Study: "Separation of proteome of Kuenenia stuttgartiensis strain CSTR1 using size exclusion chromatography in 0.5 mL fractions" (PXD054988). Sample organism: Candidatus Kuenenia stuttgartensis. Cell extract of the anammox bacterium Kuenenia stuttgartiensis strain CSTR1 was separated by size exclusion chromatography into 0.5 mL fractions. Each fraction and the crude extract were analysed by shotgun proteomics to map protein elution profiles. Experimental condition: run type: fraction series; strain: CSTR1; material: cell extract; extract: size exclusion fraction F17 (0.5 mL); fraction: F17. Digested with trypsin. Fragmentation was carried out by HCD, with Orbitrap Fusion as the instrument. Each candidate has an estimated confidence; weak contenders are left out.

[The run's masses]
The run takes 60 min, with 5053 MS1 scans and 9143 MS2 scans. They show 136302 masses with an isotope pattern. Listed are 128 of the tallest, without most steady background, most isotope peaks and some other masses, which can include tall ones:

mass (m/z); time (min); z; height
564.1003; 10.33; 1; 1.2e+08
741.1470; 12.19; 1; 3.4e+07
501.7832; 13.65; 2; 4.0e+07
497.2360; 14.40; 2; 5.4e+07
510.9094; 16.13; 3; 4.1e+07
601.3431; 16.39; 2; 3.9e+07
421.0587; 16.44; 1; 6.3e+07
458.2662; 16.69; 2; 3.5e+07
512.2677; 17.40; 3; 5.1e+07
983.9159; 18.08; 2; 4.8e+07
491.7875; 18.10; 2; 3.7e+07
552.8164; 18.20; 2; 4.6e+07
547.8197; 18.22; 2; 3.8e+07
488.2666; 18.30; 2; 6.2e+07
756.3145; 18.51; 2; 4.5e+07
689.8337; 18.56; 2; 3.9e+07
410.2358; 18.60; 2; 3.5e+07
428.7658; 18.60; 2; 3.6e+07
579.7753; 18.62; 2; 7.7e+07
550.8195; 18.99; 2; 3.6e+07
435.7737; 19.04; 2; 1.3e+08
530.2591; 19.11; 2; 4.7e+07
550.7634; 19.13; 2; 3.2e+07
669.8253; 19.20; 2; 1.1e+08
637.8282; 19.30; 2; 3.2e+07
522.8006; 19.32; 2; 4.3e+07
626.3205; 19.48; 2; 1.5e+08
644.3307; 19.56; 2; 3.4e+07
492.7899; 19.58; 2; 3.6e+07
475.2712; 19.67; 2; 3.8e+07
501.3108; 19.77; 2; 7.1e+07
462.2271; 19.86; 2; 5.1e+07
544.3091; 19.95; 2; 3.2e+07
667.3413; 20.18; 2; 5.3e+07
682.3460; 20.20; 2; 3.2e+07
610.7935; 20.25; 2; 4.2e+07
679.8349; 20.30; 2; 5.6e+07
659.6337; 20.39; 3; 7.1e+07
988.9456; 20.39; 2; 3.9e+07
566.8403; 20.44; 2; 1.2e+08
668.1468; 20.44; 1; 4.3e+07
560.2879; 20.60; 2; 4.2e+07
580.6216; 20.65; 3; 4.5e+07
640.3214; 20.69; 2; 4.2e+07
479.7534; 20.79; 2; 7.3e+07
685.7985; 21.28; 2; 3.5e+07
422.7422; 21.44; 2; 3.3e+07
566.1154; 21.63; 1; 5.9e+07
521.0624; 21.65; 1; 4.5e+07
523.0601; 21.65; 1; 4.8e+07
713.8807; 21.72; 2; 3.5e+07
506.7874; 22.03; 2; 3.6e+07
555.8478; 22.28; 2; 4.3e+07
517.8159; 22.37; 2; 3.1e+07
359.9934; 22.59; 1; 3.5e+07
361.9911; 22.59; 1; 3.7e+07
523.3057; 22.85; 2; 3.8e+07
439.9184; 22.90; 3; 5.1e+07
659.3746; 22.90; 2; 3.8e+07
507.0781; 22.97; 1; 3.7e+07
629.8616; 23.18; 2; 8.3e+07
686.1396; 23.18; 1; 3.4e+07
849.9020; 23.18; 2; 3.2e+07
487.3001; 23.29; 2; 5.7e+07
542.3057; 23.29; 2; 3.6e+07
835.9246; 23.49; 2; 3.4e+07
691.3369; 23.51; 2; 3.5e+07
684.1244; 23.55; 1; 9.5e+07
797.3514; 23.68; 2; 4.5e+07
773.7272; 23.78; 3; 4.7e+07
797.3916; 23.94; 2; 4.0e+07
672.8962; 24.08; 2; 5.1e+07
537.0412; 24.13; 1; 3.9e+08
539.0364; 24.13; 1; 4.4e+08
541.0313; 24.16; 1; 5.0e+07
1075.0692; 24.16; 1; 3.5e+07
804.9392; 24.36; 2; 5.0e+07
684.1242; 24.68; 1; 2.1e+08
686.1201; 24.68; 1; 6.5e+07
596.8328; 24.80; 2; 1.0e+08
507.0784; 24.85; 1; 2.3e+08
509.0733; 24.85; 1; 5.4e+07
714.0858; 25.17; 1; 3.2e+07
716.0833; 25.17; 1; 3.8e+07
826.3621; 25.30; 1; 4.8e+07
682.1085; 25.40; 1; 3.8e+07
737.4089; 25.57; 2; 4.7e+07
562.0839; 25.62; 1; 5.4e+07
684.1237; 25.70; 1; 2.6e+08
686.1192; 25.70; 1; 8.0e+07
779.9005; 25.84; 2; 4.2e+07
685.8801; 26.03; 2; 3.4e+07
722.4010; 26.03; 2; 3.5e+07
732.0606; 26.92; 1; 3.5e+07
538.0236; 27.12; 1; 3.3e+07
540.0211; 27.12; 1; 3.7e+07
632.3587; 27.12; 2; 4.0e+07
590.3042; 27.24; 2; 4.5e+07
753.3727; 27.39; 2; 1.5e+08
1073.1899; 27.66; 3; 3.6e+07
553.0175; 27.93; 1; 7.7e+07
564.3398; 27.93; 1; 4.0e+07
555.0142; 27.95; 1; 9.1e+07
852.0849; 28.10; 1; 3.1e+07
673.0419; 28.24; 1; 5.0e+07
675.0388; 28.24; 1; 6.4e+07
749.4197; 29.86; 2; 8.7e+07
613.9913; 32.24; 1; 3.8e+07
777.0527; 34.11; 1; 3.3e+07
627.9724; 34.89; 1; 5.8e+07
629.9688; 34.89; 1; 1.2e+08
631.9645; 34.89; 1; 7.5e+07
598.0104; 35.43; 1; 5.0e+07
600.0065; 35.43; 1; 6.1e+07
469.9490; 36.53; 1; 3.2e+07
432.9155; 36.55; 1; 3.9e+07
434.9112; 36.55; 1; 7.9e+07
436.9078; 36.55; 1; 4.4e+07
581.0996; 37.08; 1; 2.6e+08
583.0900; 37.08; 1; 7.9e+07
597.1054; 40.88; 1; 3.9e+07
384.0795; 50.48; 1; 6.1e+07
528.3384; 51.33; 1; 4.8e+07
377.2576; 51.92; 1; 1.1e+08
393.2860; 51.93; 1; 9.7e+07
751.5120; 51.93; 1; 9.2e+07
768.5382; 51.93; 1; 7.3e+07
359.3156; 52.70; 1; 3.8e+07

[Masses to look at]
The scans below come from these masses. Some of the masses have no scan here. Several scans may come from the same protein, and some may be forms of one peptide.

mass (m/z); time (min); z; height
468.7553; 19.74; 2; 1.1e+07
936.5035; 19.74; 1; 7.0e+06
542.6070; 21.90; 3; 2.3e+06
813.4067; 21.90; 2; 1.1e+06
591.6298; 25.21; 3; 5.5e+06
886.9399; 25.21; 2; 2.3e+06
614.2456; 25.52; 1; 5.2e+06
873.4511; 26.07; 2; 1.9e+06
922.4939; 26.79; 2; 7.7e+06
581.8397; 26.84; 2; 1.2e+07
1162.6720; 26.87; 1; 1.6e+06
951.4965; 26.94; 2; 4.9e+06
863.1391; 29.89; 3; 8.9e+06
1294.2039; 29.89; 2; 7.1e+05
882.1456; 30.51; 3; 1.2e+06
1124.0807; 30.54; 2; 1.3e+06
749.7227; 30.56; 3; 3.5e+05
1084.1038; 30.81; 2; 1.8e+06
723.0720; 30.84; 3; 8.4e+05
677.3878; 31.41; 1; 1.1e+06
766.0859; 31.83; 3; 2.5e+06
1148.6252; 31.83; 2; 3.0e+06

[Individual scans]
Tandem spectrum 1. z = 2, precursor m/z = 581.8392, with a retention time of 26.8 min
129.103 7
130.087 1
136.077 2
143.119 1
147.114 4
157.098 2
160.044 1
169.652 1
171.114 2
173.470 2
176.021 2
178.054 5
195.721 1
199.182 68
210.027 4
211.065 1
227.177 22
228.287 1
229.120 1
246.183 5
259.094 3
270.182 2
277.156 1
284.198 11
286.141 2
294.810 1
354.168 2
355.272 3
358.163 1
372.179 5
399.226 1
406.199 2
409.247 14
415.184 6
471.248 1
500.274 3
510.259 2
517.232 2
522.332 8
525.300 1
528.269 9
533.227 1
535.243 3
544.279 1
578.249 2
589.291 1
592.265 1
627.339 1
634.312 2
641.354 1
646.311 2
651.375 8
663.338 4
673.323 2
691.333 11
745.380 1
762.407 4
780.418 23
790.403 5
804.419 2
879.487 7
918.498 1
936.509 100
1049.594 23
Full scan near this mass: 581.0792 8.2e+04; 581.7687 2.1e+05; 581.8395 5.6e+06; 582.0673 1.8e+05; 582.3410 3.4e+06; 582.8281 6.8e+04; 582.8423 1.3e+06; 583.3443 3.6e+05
Annotated peaks:
y1-H2O 129.103
y1-NH3 130.087
Y immonium 136.077
internal-LG-CO 143.119
y1 147.114
internal-GV 157.098
internal-LG 171.114
a2 199.182
b2 227.177
internal-VE 229.120
y2 246.183
internal-EE 259.094
internal-LGV 270.182
internal-LY 277.156
b3 284.198
internal-GVE 286.141
internal-EEL-H2O 354.168
internal-VEE 358.163
internal-EEL 372.179
internal-LGVE 399.226
internal-ELY 406.199
y3 409.247
internal-GVEE 415.184
internal-VEEL 471.248
y4 522.332
y9^2 525.300
internal-EELY 535.243
b6 641.354
y5 651.375
y6-H2O 762.407
y6 780.418
y7 879.487
y8-H2O 918.498
y8 936.509
y9 1049.594
Proposed sequence: ILGVEELYVK
Match probability: 0.99
Other possibilities: none close
Source protein: Threonine synthase (thrC, Q1PUL7, Kuenenia stuttgartiensis)

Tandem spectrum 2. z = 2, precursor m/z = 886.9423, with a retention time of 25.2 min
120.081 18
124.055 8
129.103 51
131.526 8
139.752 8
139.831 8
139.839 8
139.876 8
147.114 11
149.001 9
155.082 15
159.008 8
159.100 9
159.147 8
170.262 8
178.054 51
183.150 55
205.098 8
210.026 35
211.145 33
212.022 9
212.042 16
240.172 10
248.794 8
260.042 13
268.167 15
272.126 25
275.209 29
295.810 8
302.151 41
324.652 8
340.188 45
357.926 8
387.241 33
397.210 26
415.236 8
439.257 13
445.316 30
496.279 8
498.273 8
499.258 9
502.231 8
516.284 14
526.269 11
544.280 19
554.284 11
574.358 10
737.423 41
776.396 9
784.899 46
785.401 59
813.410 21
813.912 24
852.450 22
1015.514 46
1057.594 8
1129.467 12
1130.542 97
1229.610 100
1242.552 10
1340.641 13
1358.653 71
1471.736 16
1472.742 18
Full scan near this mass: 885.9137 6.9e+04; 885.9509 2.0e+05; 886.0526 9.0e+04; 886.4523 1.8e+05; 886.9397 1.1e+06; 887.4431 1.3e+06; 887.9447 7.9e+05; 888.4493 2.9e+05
Annotated peaks:
F immonium 120.081
y1-H2O 129.103
y1 147.114
internal-GP 155.082
internal-PL-CO 183.150
b2 205.098
internal-PL 211.145
internal-GPL 268.167
y2 275.209
b3 302.151
internal-PLE 340.188
a4 387.241
internal-GPLE 397.210
b4 415.236
internal-PLEV 439.257
y4 445.316
y8-H2O^2 499.258
a5 516.284
b5-H2O 526.269
b5 544.280
internal-PLEVD 554.284
y5 574.358
y6 737.423
y13^2 784.899
y13^2 M+1 785.401
y14^2 813.410
y14^2 M+1 813.912
y7 852.450
y8 1015.514
y9 1130.542
y10 1229.610
y11-H2O 1340.641
y11 1358.653
y12 1471.736
y12 M+1 1472.742
Proposed sequence: FGPLEVDYDYEGIKK
Match probability: 0.99
Other possibilities: none close
Source protein: Threonine synthase (thrC, Q1PUL7, Kuenenia stuttgartiensis)

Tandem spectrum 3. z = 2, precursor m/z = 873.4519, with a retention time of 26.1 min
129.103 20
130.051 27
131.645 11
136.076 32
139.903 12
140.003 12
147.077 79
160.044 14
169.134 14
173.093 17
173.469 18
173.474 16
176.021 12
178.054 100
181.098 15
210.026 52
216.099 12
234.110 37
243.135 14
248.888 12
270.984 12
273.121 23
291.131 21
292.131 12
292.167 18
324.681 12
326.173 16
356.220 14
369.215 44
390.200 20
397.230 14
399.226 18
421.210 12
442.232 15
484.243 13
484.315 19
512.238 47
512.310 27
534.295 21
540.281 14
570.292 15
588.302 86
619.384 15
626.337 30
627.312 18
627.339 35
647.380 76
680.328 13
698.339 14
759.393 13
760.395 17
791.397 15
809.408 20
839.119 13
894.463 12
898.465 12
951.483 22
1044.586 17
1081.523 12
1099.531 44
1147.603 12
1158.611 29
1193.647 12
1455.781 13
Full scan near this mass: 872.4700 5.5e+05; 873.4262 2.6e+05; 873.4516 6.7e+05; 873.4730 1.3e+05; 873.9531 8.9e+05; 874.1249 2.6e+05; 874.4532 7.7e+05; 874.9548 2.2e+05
Annotated peaks:
y1-NH3 130.051
Y immonium 136.076
y1 147.077
y2-H2O 216.099
y2 234.110
y3-H2O 273.121
y3 291.131
b2 292.167
internal-PID 326.173
internal-ELL 356.220
y4 390.200
b3 421.210
internal-PTVGS 442.232
internal-KELL 484.315
internal-PIDGE 512.238
b4 534.295
y6-H2O 570.292
y6 588.302
a5 619.384
b5 647.380
y11-H2O 1081.523
y11 1099.531
b10 1158.611
b13 1455.781
Proposed sequence: YKELLPIDGEPTVGSQ
Match probability: 0.99
Other possibilities: none close
Source protein: Threonine synthase (thrC, Q1PUL7, Kuenenia stuttgartiensis)

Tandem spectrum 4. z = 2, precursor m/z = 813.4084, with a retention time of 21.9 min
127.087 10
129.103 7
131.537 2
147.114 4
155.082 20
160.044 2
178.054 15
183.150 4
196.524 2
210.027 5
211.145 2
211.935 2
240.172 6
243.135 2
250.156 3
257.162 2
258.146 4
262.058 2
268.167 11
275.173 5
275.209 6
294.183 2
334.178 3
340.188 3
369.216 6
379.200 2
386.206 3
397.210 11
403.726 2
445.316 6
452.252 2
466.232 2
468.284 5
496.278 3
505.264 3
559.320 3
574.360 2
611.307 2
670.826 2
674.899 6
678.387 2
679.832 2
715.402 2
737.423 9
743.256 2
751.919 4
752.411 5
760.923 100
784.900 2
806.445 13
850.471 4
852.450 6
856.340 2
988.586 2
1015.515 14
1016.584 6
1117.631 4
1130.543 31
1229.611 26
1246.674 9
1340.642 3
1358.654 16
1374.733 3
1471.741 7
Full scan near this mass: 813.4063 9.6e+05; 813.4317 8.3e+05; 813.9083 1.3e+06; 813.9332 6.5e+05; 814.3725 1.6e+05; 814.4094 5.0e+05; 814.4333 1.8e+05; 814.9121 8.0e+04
Relative to scan 2, the neutral mass is about 147.07 Da lighter. Shared peaks include that scan's y6, y7, y8, y9, y10, y11, y12 and y13^2. Shifted by that mass: that scan's b3 to 155.082 (b2 here), b4 to 268.167 (b3 here), b5 to 397.210 (b4 here).
Annotated peaks:
a2 127.087
y1-H2O 129.103
y1 147.114
b2 155.082
internal-PL-CO 183.150
internal-PL 211.145
a3 240.172
internal-LE 243.135
b3-H2O 250.156
b3 268.167
y2 275.209
internal-PLE 340.188
a4 369.216
b4-H2O 379.200
b4 397.210
y4 445.316
a5 468.284
b5 496.278
y5 574.360
b6 611.307
y11-H2O^2 670.826
y11^2 679.832
y6 737.423
y13^2 784.900
y7 852.450
y8 1015.515
y9 1130.543
y10 1229.611
y11-H2O 1340.642
y11 1358.654
y12 1471.741
Proposed sequence: GPLEVDYDYEGIKK
Match probability: 0.99
Other possibilities: none close
Source protein: Threonine synthase (thrC, Q1PUL7, Kuenenia stuttgartiensis)

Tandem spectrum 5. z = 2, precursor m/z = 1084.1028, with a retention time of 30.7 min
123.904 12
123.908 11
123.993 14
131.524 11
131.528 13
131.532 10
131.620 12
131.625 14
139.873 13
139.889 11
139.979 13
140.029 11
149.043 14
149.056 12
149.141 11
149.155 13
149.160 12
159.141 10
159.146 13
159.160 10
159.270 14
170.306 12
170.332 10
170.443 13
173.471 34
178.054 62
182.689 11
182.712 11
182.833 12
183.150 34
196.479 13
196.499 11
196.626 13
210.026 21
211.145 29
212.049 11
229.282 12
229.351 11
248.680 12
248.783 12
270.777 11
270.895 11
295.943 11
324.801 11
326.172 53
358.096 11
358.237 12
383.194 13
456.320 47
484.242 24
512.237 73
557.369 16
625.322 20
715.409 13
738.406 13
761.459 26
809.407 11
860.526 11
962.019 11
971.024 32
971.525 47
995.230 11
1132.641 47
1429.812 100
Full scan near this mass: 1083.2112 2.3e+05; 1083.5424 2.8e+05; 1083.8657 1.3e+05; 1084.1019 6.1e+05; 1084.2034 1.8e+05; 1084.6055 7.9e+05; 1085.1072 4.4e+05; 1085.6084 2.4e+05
Annotated peaks:
internal-PID 326.172
internal-PIDG 383.194
y4 456.320
internal-PIDGE 512.237
y5 557.369
y14^2 715.409
b7 738.406
y7 761.459
y8 860.526
y19-H2O^2 962.019
y19^2 971.024
y19^2 M+1 971.525
y11 1132.641
y14 1429.812
Proposed sequence: LLPIDGEPTVGSQVGFTPLVK
Match probability: 0.90
Other possibilities: none close
Source protein: Threonine synthase (thrC, Q1PUL7, Kuenenia stuttgartiensis)

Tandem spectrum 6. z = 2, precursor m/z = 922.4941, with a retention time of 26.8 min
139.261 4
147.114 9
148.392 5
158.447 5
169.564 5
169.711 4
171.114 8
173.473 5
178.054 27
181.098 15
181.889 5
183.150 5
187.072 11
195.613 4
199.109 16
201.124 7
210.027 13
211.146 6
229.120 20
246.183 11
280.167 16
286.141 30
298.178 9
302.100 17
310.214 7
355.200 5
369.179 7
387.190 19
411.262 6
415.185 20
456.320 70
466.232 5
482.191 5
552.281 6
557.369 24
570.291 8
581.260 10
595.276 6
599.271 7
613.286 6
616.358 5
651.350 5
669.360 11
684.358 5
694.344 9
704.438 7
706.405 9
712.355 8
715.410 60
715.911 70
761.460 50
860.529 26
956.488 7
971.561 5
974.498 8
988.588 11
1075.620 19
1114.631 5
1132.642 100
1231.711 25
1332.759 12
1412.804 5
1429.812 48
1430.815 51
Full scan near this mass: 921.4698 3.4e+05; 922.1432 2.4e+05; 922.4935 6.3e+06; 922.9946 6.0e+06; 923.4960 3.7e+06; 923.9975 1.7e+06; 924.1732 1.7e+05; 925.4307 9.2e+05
Compared with scan 5, this peptide measures about 323.22 Da lighter. Recurring here: that scan's y4, y5, y7, y8, y11, y14 and y14^2. Shifted by that mass: that scan's b7 to 415.185 (b4 here).
Annotated peaks:
y1 147.114
internal-PT-CO 171.114
internal-PT-H2O 181.098
internal-PL-CO 183.150
internal-GE 187.072
internal-PT 199.109
a2 201.124
internal-PL 211.146
b2 229.120
y2 246.183
internal-PTV-H2O 280.167
b3 286.141
internal-PTV 298.178
internal-DGE 302.100
internal-PLV 310.214
internal-PTVG 355.200
a4 387.190
internal-TPLV 411.262
b4 415.185
y4 456.320
y5 557.369
internal-PTVGSQ 570.291
b6-H2O 595.276
b6 613.286
y12^2 616.358
a7 684.358
b7-H2O 694.344
y6 704.438
y14-H2O^2 706.405
b7 712.355
y14^2 715.410
y14^2 M+1 715.911
y7 761.460
y8 860.529
y9-NH3 971.561
y9 988.588
y10 1075.620
y11-H2O 1114.631
y11 1132.642
y12 1231.711
y13 1332.759
y14 1429.812
y14 M+1 1430.815
Proposed sequence: IDGEPTVGSQVGFTPLVK
Match probability: 0.99
Other possibilities: none close
Source protein: Threonine synthase (thrC, Q1PUL7, Kuenenia stuttgartiensis)

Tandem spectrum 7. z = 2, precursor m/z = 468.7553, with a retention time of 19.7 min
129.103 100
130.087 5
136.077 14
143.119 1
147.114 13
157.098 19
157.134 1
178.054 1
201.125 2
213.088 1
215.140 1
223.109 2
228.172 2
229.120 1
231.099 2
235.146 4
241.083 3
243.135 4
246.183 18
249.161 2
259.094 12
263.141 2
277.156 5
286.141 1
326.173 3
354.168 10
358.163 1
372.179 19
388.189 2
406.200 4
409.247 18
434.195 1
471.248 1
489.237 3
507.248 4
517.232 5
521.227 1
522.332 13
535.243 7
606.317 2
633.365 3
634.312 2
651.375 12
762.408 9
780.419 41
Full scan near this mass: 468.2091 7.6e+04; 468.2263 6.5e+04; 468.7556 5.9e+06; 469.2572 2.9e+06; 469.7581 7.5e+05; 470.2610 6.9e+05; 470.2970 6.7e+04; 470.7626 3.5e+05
Against scan 1, this peptide measures about 226.17 Da lighter. Recurring here: scan 1's y1, y2, y3, y4, y5 and y6.
Annotated peaks:
a2 129.103
y1-NH3 130.087
Y immonium 136.077
y1 147.114
b2 157.098
internal-VE-CO 201.125
internal-EL-CO 215.140
y2-H2O 228.172
internal-VE 229.120
internal-EE-CO 231.099
internal-YV-CO 235.146
internal-EE-H2O 241.083
internal-EL 243.135
y2 246.183
internal-LY-CO 249.161
internal-EE 259.094
internal-YV 263.141
internal-LY 277.156
b3 286.141
internal-EEL-H2O 354.168
internal-VEE 358.163
internal-EEL 372.179
internal-ELY-H2O 388.189
internal-ELY 406.200
y3 409.247
internal-VEEL 471.248
y4 522.332
internal-EELY 535.243
y5-H2O 633.365
y5 651.375
y6-H2O 762.408
y6 780.419
Proposed sequence: GVEELYVK
Match probability: 0.99
Other possibilities: none close
Source protein: Threonine synthase (thrC, Q1PUL7, Kuenenia stuttgartiensis)

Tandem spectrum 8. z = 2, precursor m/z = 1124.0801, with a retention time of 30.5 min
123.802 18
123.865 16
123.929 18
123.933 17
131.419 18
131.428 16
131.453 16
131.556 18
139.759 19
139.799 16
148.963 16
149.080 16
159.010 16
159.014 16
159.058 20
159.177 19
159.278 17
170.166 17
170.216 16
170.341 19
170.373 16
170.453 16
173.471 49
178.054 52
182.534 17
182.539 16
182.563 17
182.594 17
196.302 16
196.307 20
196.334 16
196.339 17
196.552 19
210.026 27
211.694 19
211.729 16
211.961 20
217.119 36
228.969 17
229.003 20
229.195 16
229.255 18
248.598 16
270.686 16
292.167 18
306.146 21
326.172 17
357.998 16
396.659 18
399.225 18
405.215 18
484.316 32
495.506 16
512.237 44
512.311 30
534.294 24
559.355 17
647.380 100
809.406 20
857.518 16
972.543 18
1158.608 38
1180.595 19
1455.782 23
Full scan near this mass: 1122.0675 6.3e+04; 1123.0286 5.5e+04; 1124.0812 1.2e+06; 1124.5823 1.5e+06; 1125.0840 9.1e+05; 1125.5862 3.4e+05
Relative to scan 3, the neutral mass is about 501.26 Da heavier. Shared peaks include scan 3's b2, b4, b5, b10 and b13.
Annotated peaks:
y2 217.119
b2 292.167
b4 534.294
b5 647.380
b7 857.518
b8 972.543
b10 1158.608
b13 1455.782
Proposed sequence: YKELLPIDGEPTVGSQVGFTP
Match probability: 0.90
Other possibilities: none close
Source protein: Threonine synthase (thrC, Q1PUL7, Kuenenia stuttgartiensis)

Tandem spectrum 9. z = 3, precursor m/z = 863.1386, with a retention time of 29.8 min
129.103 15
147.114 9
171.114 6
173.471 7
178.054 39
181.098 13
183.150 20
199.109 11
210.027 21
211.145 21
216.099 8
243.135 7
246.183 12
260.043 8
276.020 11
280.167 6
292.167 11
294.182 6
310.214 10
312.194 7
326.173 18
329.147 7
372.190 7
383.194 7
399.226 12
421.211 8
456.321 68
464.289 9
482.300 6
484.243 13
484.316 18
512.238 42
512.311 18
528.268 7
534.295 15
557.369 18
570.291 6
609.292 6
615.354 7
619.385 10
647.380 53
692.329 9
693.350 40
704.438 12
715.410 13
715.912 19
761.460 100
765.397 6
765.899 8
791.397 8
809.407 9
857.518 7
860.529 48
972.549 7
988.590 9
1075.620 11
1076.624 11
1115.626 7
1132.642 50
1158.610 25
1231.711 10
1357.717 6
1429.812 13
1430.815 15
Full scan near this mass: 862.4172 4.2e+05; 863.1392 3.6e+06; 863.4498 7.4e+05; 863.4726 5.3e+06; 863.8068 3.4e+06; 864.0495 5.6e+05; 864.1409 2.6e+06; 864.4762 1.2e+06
Against scan 8, the neutral mass is about 340.25 Da heavier. The peaks in common include scan 8's b2, b4, b5, b7, b8 and b10. Shifted by that mass: scan 8's y2 to 557.369 (y5 here).
Annotated peaks:
y1-H2O 129.103
y1 147.114
internal-PT-CO 171.114
internal-PT-H2O 181.098
internal-LP-CO 183.150
internal-PT 199.109
internal-LP 211.145
internal-SQ 216.099
internal-EL 243.135
y2 246.183
b2 292.167
internal-TPL-H2O 294.182
internal-PLV 310.214
internal-TPL 312.194
internal-PID 326.173
internal-VGSQ 372.190
internal-PIDG 383.194
b3 421.211
y4 456.321
internal-KELL 484.316
internal-PIDGE 512.238
b4 534.295
y5 557.369
internal-PTVGSQ 570.291
internal-PIDGEP 609.292
a5 619.385
b5 647.380
y6 704.438
y14^2 715.410
y14^2 M+1 715.912
y7 761.460
b7 857.518
y8 860.529
b8 972.549
y9 988.590
y10 1075.620
y10 M+1 1076.624
y11 1132.642
b10 1158.610
y12 1231.711
y14 1429.812
y14 M+1 1430.815
Proposed sequence: YKELLPIDGEPTVGSQVGFTPLVK
Match probability: 0.99
Other possibilities: none close
Source protein: Threonine synthase (thrC, Q1PUL7, Kuenenia stuttgartiensis)

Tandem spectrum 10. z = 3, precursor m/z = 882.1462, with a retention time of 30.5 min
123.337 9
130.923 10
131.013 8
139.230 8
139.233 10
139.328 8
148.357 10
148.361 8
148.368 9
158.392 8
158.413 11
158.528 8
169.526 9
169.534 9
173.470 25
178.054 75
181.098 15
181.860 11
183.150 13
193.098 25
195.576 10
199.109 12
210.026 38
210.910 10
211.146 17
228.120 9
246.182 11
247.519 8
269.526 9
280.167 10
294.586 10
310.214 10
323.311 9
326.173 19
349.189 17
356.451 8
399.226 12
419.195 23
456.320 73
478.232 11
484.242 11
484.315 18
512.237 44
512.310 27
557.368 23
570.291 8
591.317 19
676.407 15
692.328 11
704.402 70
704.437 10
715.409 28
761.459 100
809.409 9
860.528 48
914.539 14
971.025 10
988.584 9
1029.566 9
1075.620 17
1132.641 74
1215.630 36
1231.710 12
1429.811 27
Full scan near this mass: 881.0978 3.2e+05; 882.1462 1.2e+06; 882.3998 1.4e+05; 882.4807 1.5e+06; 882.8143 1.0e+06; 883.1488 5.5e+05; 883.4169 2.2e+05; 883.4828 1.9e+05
Relative to scan 9, this peptide measures about 57.02 Da heavier. Shared peaks include that scan's y7, y8, y9, y10, y11, y12, y14 and y14^2. Shifted by that mass: scan 9's b2 to 349.189, b3 to 478.232, b4 to 591.317, b5 to 704.402, b7 to 914.539.
Annotated peaks:
internal-PT-H2O 181.098
internal-LP-CO 183.150
a1 193.098
internal-PT 199.109
internal-LP 211.146
y2 246.182
internal-PLV 310.214
internal-PID 326.173
b2 349.189
y4 456.320
b3 478.232
internal-KELL 484.315
internal-PIDGE 512.237
y5 557.368
internal-PTVGSQ 570.291
b4 591.317
a5 676.407
b5 704.402
y6 704.437
y14^2 715.409
y7 761.459
y8 860.528
b7 914.539
y19^2 971.025
y9 988.584
b8 1029.566
y10 1075.620
y11 1132.641
b10 1215.630
y12 1231.710
y14 1429.811
Proposed sequence: (cam)-YKELLPIDGEPTVGSQVGFTPLVK
Match probability: 0.65
Other possibilities: YK(cam)ELLPIDGEPTVGSQVGFTPLVK (prob. 0.05)
Source protein: Threonine synthase (thrC, Q1PUL7, Kuenenia stuttgartiensis), if the peptide is right

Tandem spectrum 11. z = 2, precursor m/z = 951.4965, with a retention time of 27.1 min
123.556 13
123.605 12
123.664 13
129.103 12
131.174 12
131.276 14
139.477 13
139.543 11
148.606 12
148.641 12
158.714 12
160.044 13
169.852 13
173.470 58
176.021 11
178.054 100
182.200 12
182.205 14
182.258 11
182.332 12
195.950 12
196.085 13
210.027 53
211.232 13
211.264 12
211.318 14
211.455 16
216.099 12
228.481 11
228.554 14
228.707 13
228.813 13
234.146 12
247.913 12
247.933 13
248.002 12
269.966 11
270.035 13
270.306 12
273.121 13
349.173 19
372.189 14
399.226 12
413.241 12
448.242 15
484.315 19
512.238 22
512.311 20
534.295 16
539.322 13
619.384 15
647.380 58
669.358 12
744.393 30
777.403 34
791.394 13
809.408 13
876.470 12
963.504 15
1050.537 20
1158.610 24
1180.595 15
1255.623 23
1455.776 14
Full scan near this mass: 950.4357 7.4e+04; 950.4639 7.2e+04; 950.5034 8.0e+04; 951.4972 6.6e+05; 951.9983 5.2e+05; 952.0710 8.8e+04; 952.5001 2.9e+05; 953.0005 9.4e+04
Compared with scan 3, this peptide measures about 156.09 Da heavier. Shared peaks include that scan's b4, b5, b10 and b13. Shifted by that mass: scan 3's y6 to 744.393 (y8 here), y11 to 1255.623 (y13 here).
Annotated peaks:
y4-H2O 372.189
b4 534.295
a5 619.384
b5 647.380
y8 744.393
b10 1158.610
y13 1255.623
b13 1455.776
Proposed sequence: YKELLPIDGEPTVGSQVG
Match probability: 0.60
Other possibilities: none close
Source protein: Threonine synthase (thrC, Q1PUL7, Kuenenia stuttgartiensis), if the peptide is right

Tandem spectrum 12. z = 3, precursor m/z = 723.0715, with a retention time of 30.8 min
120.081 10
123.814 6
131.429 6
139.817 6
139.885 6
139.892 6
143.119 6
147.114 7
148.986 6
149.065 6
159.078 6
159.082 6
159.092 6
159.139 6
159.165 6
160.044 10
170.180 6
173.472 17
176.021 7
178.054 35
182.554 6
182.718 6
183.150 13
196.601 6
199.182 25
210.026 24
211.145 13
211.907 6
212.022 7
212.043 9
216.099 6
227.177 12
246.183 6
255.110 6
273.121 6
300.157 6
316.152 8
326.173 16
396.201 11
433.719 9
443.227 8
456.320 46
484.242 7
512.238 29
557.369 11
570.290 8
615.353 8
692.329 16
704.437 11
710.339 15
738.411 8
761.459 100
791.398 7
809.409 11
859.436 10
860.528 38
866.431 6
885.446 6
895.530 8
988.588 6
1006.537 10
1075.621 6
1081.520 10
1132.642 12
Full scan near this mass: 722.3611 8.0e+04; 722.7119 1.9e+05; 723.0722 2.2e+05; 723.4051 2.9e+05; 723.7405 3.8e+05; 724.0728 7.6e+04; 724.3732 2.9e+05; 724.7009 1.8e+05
The same neutral mass as scan 5, at another charge and at about the same time. Shared peaks include that scan's b7, y4, y5, y7, y8 and y11.
Annotated peaks:
F immonium 120.081
y1 147.114
a2 199.182
b2 227.177
y2 246.183
internal-GSQ-H2O 255.110
internal-GSQ 273.121
internal-PID 326.173
y4 456.320
internal-PIDGE 512.238
y5 557.369
internal-PTVGSQ 570.290
y6 704.437
b7 738.411
y7 761.459
y8 860.528
y9 988.588
y10 1075.621
y11 1132.642
Proposed sequence: LLPIDGEPTVGSQVGFTPLVK
Match probability: 0.99
Other possibilities: none close
Source protein: Threonine synthase (thrC, Q1PUL7, Kuenenia stuttgartiensis)

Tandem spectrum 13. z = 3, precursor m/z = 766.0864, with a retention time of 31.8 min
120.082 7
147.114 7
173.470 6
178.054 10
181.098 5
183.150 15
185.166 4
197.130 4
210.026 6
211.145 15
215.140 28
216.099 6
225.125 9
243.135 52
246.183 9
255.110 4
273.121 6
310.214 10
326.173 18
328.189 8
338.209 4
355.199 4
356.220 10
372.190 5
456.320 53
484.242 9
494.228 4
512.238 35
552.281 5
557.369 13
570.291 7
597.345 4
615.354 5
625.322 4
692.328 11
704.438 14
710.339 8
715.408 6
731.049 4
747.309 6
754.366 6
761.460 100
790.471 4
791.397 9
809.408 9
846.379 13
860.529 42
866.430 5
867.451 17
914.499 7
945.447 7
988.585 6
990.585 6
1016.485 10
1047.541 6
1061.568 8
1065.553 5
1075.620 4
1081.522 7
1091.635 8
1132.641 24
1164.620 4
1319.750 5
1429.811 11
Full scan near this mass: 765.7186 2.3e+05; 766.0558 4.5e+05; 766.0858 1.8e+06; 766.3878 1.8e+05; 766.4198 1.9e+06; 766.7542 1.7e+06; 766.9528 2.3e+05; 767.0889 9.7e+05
Compared with scan 12, the neutral mass is about 129.04 Da heavier. Recurring here: that scan's y4, y5, y6, y7, y8, y9, y10 and y11. Shifted by that mass: that scan's b2 to 356.220 (b3 here), b7 to 867.451 (b8 here).
Annotated peaks:
F immonium 120.082
y1 147.114
internal-LP-CO 183.150
internal-LP 211.145
a2 215.140
internal-SQ 216.099
b2-H2O 225.125
b2 243.135
y2 246.183
internal-GSQ-H2O 255.110
internal-GSQ 273.121
internal-PLV 310.214
internal-PID 326.173
b3-H2O 338.209
internal-PTVG 355.199
b3 356.220
internal-VGSQ 372.190
y4 456.320
internal-PIDGE 512.238
y5 557.369
internal-PTVGSQ 570.291
y6 704.438
y14^2 715.408
y7 761.460
y8 860.529
b8 867.451
y9 988.585
b10-H2O 1047.541
b10 1065.553
y10 1075.620
y11 1132.641
b11 1164.620
y14 1429.811
Proposed sequence: ELLPIDGEPTVGSQVGFTPLVK
Match probability: 0.99
Other possibilities: none close
Source protein: Threonine synthase (thrC, Q1PUL7, Kuenenia stuttgartiensis)

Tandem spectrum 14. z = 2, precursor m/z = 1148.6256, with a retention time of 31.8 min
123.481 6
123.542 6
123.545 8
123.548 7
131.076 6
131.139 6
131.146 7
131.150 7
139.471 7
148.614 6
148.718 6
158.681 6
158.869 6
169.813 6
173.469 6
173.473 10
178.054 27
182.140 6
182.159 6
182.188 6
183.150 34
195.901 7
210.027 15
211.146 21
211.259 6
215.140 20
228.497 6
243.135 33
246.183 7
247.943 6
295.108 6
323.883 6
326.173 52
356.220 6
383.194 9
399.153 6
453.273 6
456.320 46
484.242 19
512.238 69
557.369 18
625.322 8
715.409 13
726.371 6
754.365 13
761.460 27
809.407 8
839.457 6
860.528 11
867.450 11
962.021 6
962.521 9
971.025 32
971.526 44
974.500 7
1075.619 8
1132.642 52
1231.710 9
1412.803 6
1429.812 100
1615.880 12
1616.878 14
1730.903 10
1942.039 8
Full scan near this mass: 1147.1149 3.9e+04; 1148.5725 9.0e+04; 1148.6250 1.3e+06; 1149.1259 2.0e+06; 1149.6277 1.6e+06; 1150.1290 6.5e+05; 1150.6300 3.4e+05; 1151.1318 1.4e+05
Same neutral mass as scan 13, in a different charge state and at about the same time. Shared peaks include that scan's y4, y5, y7, y8, y10, y11, y14 and y14^2.
Annotated peaks:
internal-LP-CO 183.150
internal-LP 211.146
a2 215.140
b2 243.135
y2 246.183
internal-PID 326.173
b3 356.220
internal-PIDG 383.194
internal-DGEP 399.153
b4 453.273
y4 456.320
internal-PIDGE 512.238
y5 557.369
y14^2 715.409
y7 761.460
a8 839.457
y8 860.528
b8 867.450
y19-H2O^2 962.021
y19-NH3^2 962.521
y19^2 971.025
y19^2 M+1 971.526
y10 1075.619
y11 1132.642
y12 1231.710
y14 1429.812
y16 1615.880
y16 M+1 1616.878
y17 1730.903
Proposed sequence: ELLPIDGEPTVGSQVGFTPLVK
Match probability: 0.99
Other possibilities: none close
Source protein: Threonine synthase (thrC, Q1PUL7, Kuenenia stuttgartiensis)

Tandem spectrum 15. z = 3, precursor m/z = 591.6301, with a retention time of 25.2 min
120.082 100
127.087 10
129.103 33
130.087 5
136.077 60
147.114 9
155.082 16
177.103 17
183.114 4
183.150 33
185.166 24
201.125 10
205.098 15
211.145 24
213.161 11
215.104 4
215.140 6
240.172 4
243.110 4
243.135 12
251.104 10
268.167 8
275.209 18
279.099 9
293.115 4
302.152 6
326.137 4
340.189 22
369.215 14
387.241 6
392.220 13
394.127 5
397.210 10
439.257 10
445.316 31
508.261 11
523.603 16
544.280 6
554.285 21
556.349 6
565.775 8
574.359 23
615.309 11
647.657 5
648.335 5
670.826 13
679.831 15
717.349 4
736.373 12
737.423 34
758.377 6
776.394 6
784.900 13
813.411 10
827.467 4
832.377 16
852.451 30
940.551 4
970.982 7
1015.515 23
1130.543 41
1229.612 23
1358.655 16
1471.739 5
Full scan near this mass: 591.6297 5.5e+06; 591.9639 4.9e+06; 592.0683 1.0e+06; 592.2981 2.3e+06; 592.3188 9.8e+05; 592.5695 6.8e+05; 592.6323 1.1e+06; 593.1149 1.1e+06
The same neutral mass as scan 2, at another charge and at about the same time. Recurring here: scan 2's y7, y8, y9, y10, y11, y12, y13^2 and y14^2.
Annotated peaks:
F immonium 120.082
internal-GP-CO 127.087
y1-H2O 129.103
y1-NH3 130.087
Y immonium 136.077
y1 147.114
internal-GP 155.082
a2 177.103
internal-PL-CO 183.150
b2 205.098
internal-PL 211.145
internal-VD 215.104
internal-LE-CO 215.140
internal-LE 243.135
internal-DY-CO 251.104
internal-GPL 268.167
y2 275.209
internal-DY 279.099
internal-YE 293.115
b3 302.152
internal-PLE 340.189
y6^2 369.215
internal-DYD 394.127
internal-GPLE 397.210
internal-PLEV 439.257
y4 445.316
y8^2 508.261
y13^3 523.603
b5 544.280
internal-PLEVD 554.285
y5-H2O 556.349
y9^2 565.775
y5 574.359
y10^2 615.309
y11-H2O^2 670.826
y11^2 679.831
internal-PLEVDY 717.349
y12^2 736.373
y6 737.423
b7 758.377
y13-NH3^2 776.394
y13^2 784.900
y14^2 813.411
y7 852.451
y8 1015.515
y9 1130.543
y10 1229.612
y11 1358.655
y12 1471.739
Proposed sequence: FGPLEVDYDYEGIKK
Match probability: 0.99
Other possibilities: none close
Source protein: Threonine synthase (thrC, Q1PUL7, Kuenenia stuttgartiensis)

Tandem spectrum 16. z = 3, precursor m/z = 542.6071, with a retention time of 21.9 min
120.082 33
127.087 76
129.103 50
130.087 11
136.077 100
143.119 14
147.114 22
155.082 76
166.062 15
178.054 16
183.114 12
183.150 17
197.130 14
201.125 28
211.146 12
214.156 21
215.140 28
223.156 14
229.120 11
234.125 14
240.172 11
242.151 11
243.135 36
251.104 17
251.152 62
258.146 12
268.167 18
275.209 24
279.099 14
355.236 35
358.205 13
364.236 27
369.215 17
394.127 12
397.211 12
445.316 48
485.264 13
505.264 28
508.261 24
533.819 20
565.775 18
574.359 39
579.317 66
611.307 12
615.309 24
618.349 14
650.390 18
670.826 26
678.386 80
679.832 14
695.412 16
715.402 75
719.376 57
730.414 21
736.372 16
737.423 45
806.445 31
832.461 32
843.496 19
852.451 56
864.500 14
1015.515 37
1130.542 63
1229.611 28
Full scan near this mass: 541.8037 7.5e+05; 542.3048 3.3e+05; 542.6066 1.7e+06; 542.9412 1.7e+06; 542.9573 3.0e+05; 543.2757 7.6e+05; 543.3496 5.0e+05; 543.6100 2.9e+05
Same neutral mass as scan 4, in a different charge state and at about the same time. Shared peaks include scan 4's y4, y5, y6, y7, y8, y9, y10 and y11^2.
Annotated peaks:
a2 127.087
y1-H2O 129.103
y1-NH3 130.087
Y immonium 136.077
y1 147.114
b2 155.082
internal-PL-CO 183.150
internal-EV-CO 201.125
internal-PL 211.146
internal-LE-CO 215.140
internal-EV 229.120
a3 240.172
internal-LE 243.135
internal-DY-CO 251.104
b3 268.167
y2 275.209
internal-DY 279.099
y6^2 369.215
internal-DYD 394.127
b4 397.211
y4 445.316
y8^2 508.261
y9^2 565.775
y5 574.359
b6 611.307
y10^2 615.309
y11-H2O^2 670.826
y11^2 679.832
y12^2 736.372
y6 737.423
y7 852.451
y8 1015.515
y9 1130.542
y10 1229.611
Proposed sequence: GPLEVDYDYEGIKK
Match probability: 0.99
Other possibilities: none close
Source protein: Threonine synthase (thrC, Q1PUL7, Kuenenia stuttgartiensis)

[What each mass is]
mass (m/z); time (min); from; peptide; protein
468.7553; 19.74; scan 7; GVEELYVK; thrC
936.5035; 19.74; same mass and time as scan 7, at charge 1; GVEELYVK; thrC
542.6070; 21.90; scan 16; GPLEVDYDYEGIKK; thrC
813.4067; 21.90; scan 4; GPLEVDYDYEGIKK; thrC
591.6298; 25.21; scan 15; FGPLEVDYDYEGIKK; thrC
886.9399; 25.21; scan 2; FGPLEVDYDYEGIKK; thrC
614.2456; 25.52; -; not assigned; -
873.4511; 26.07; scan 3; YKELLPIDGEPTVGSQ; thrC
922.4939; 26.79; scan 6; IDGEPTVGSQVGFTPLVK; thrC
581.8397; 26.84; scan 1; ILGVEELYVK; thrC
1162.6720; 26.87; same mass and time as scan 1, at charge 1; ILGVEELYVK; thrC
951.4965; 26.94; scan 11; YKELLPIDGEPTVGSQVG (uncertain); thrC, if the peptide is right
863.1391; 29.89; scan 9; YKELLPIDGEPTVGSQVGFTPLVK; thrC
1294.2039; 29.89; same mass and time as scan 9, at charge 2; YKELLPIDGEPTVGSQVGFTPLVK; thrC
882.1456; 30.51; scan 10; (cam)-YKELLPIDGEPTVGSQVGFTPLVK (uncertain); thrC, if the peptide is right
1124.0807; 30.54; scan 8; YKELLPIDGEPTVGSQVGFTP; thrC
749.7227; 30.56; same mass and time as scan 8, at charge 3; YKELLPIDGEPTVGSQVGFTP; thrC
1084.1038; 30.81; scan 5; LLPIDGEPTVGSQVGFTPLVK; thrC
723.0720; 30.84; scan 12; LLPIDGEPTVGSQVGFTPLVK; thrC
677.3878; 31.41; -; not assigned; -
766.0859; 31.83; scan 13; ELLPIDGEPTVGSQVGFTPLVK; thrC
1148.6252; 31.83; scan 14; ELLPIDGEPTVGSQVGFTPLVK; thrC

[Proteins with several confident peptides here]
- Scans 1, 2, 3, 4, 5, 6, 7, 8, 9, 12, 13, 14, 15 and 16: 10 peptides of Threonine synthase (thrC, Q1PUL7, Kuenenia stuttgartiensis). These scans cover residues 36-50, 67-90 and 97-106 of its 422 residues. Scans 10 and 11 may belong here too.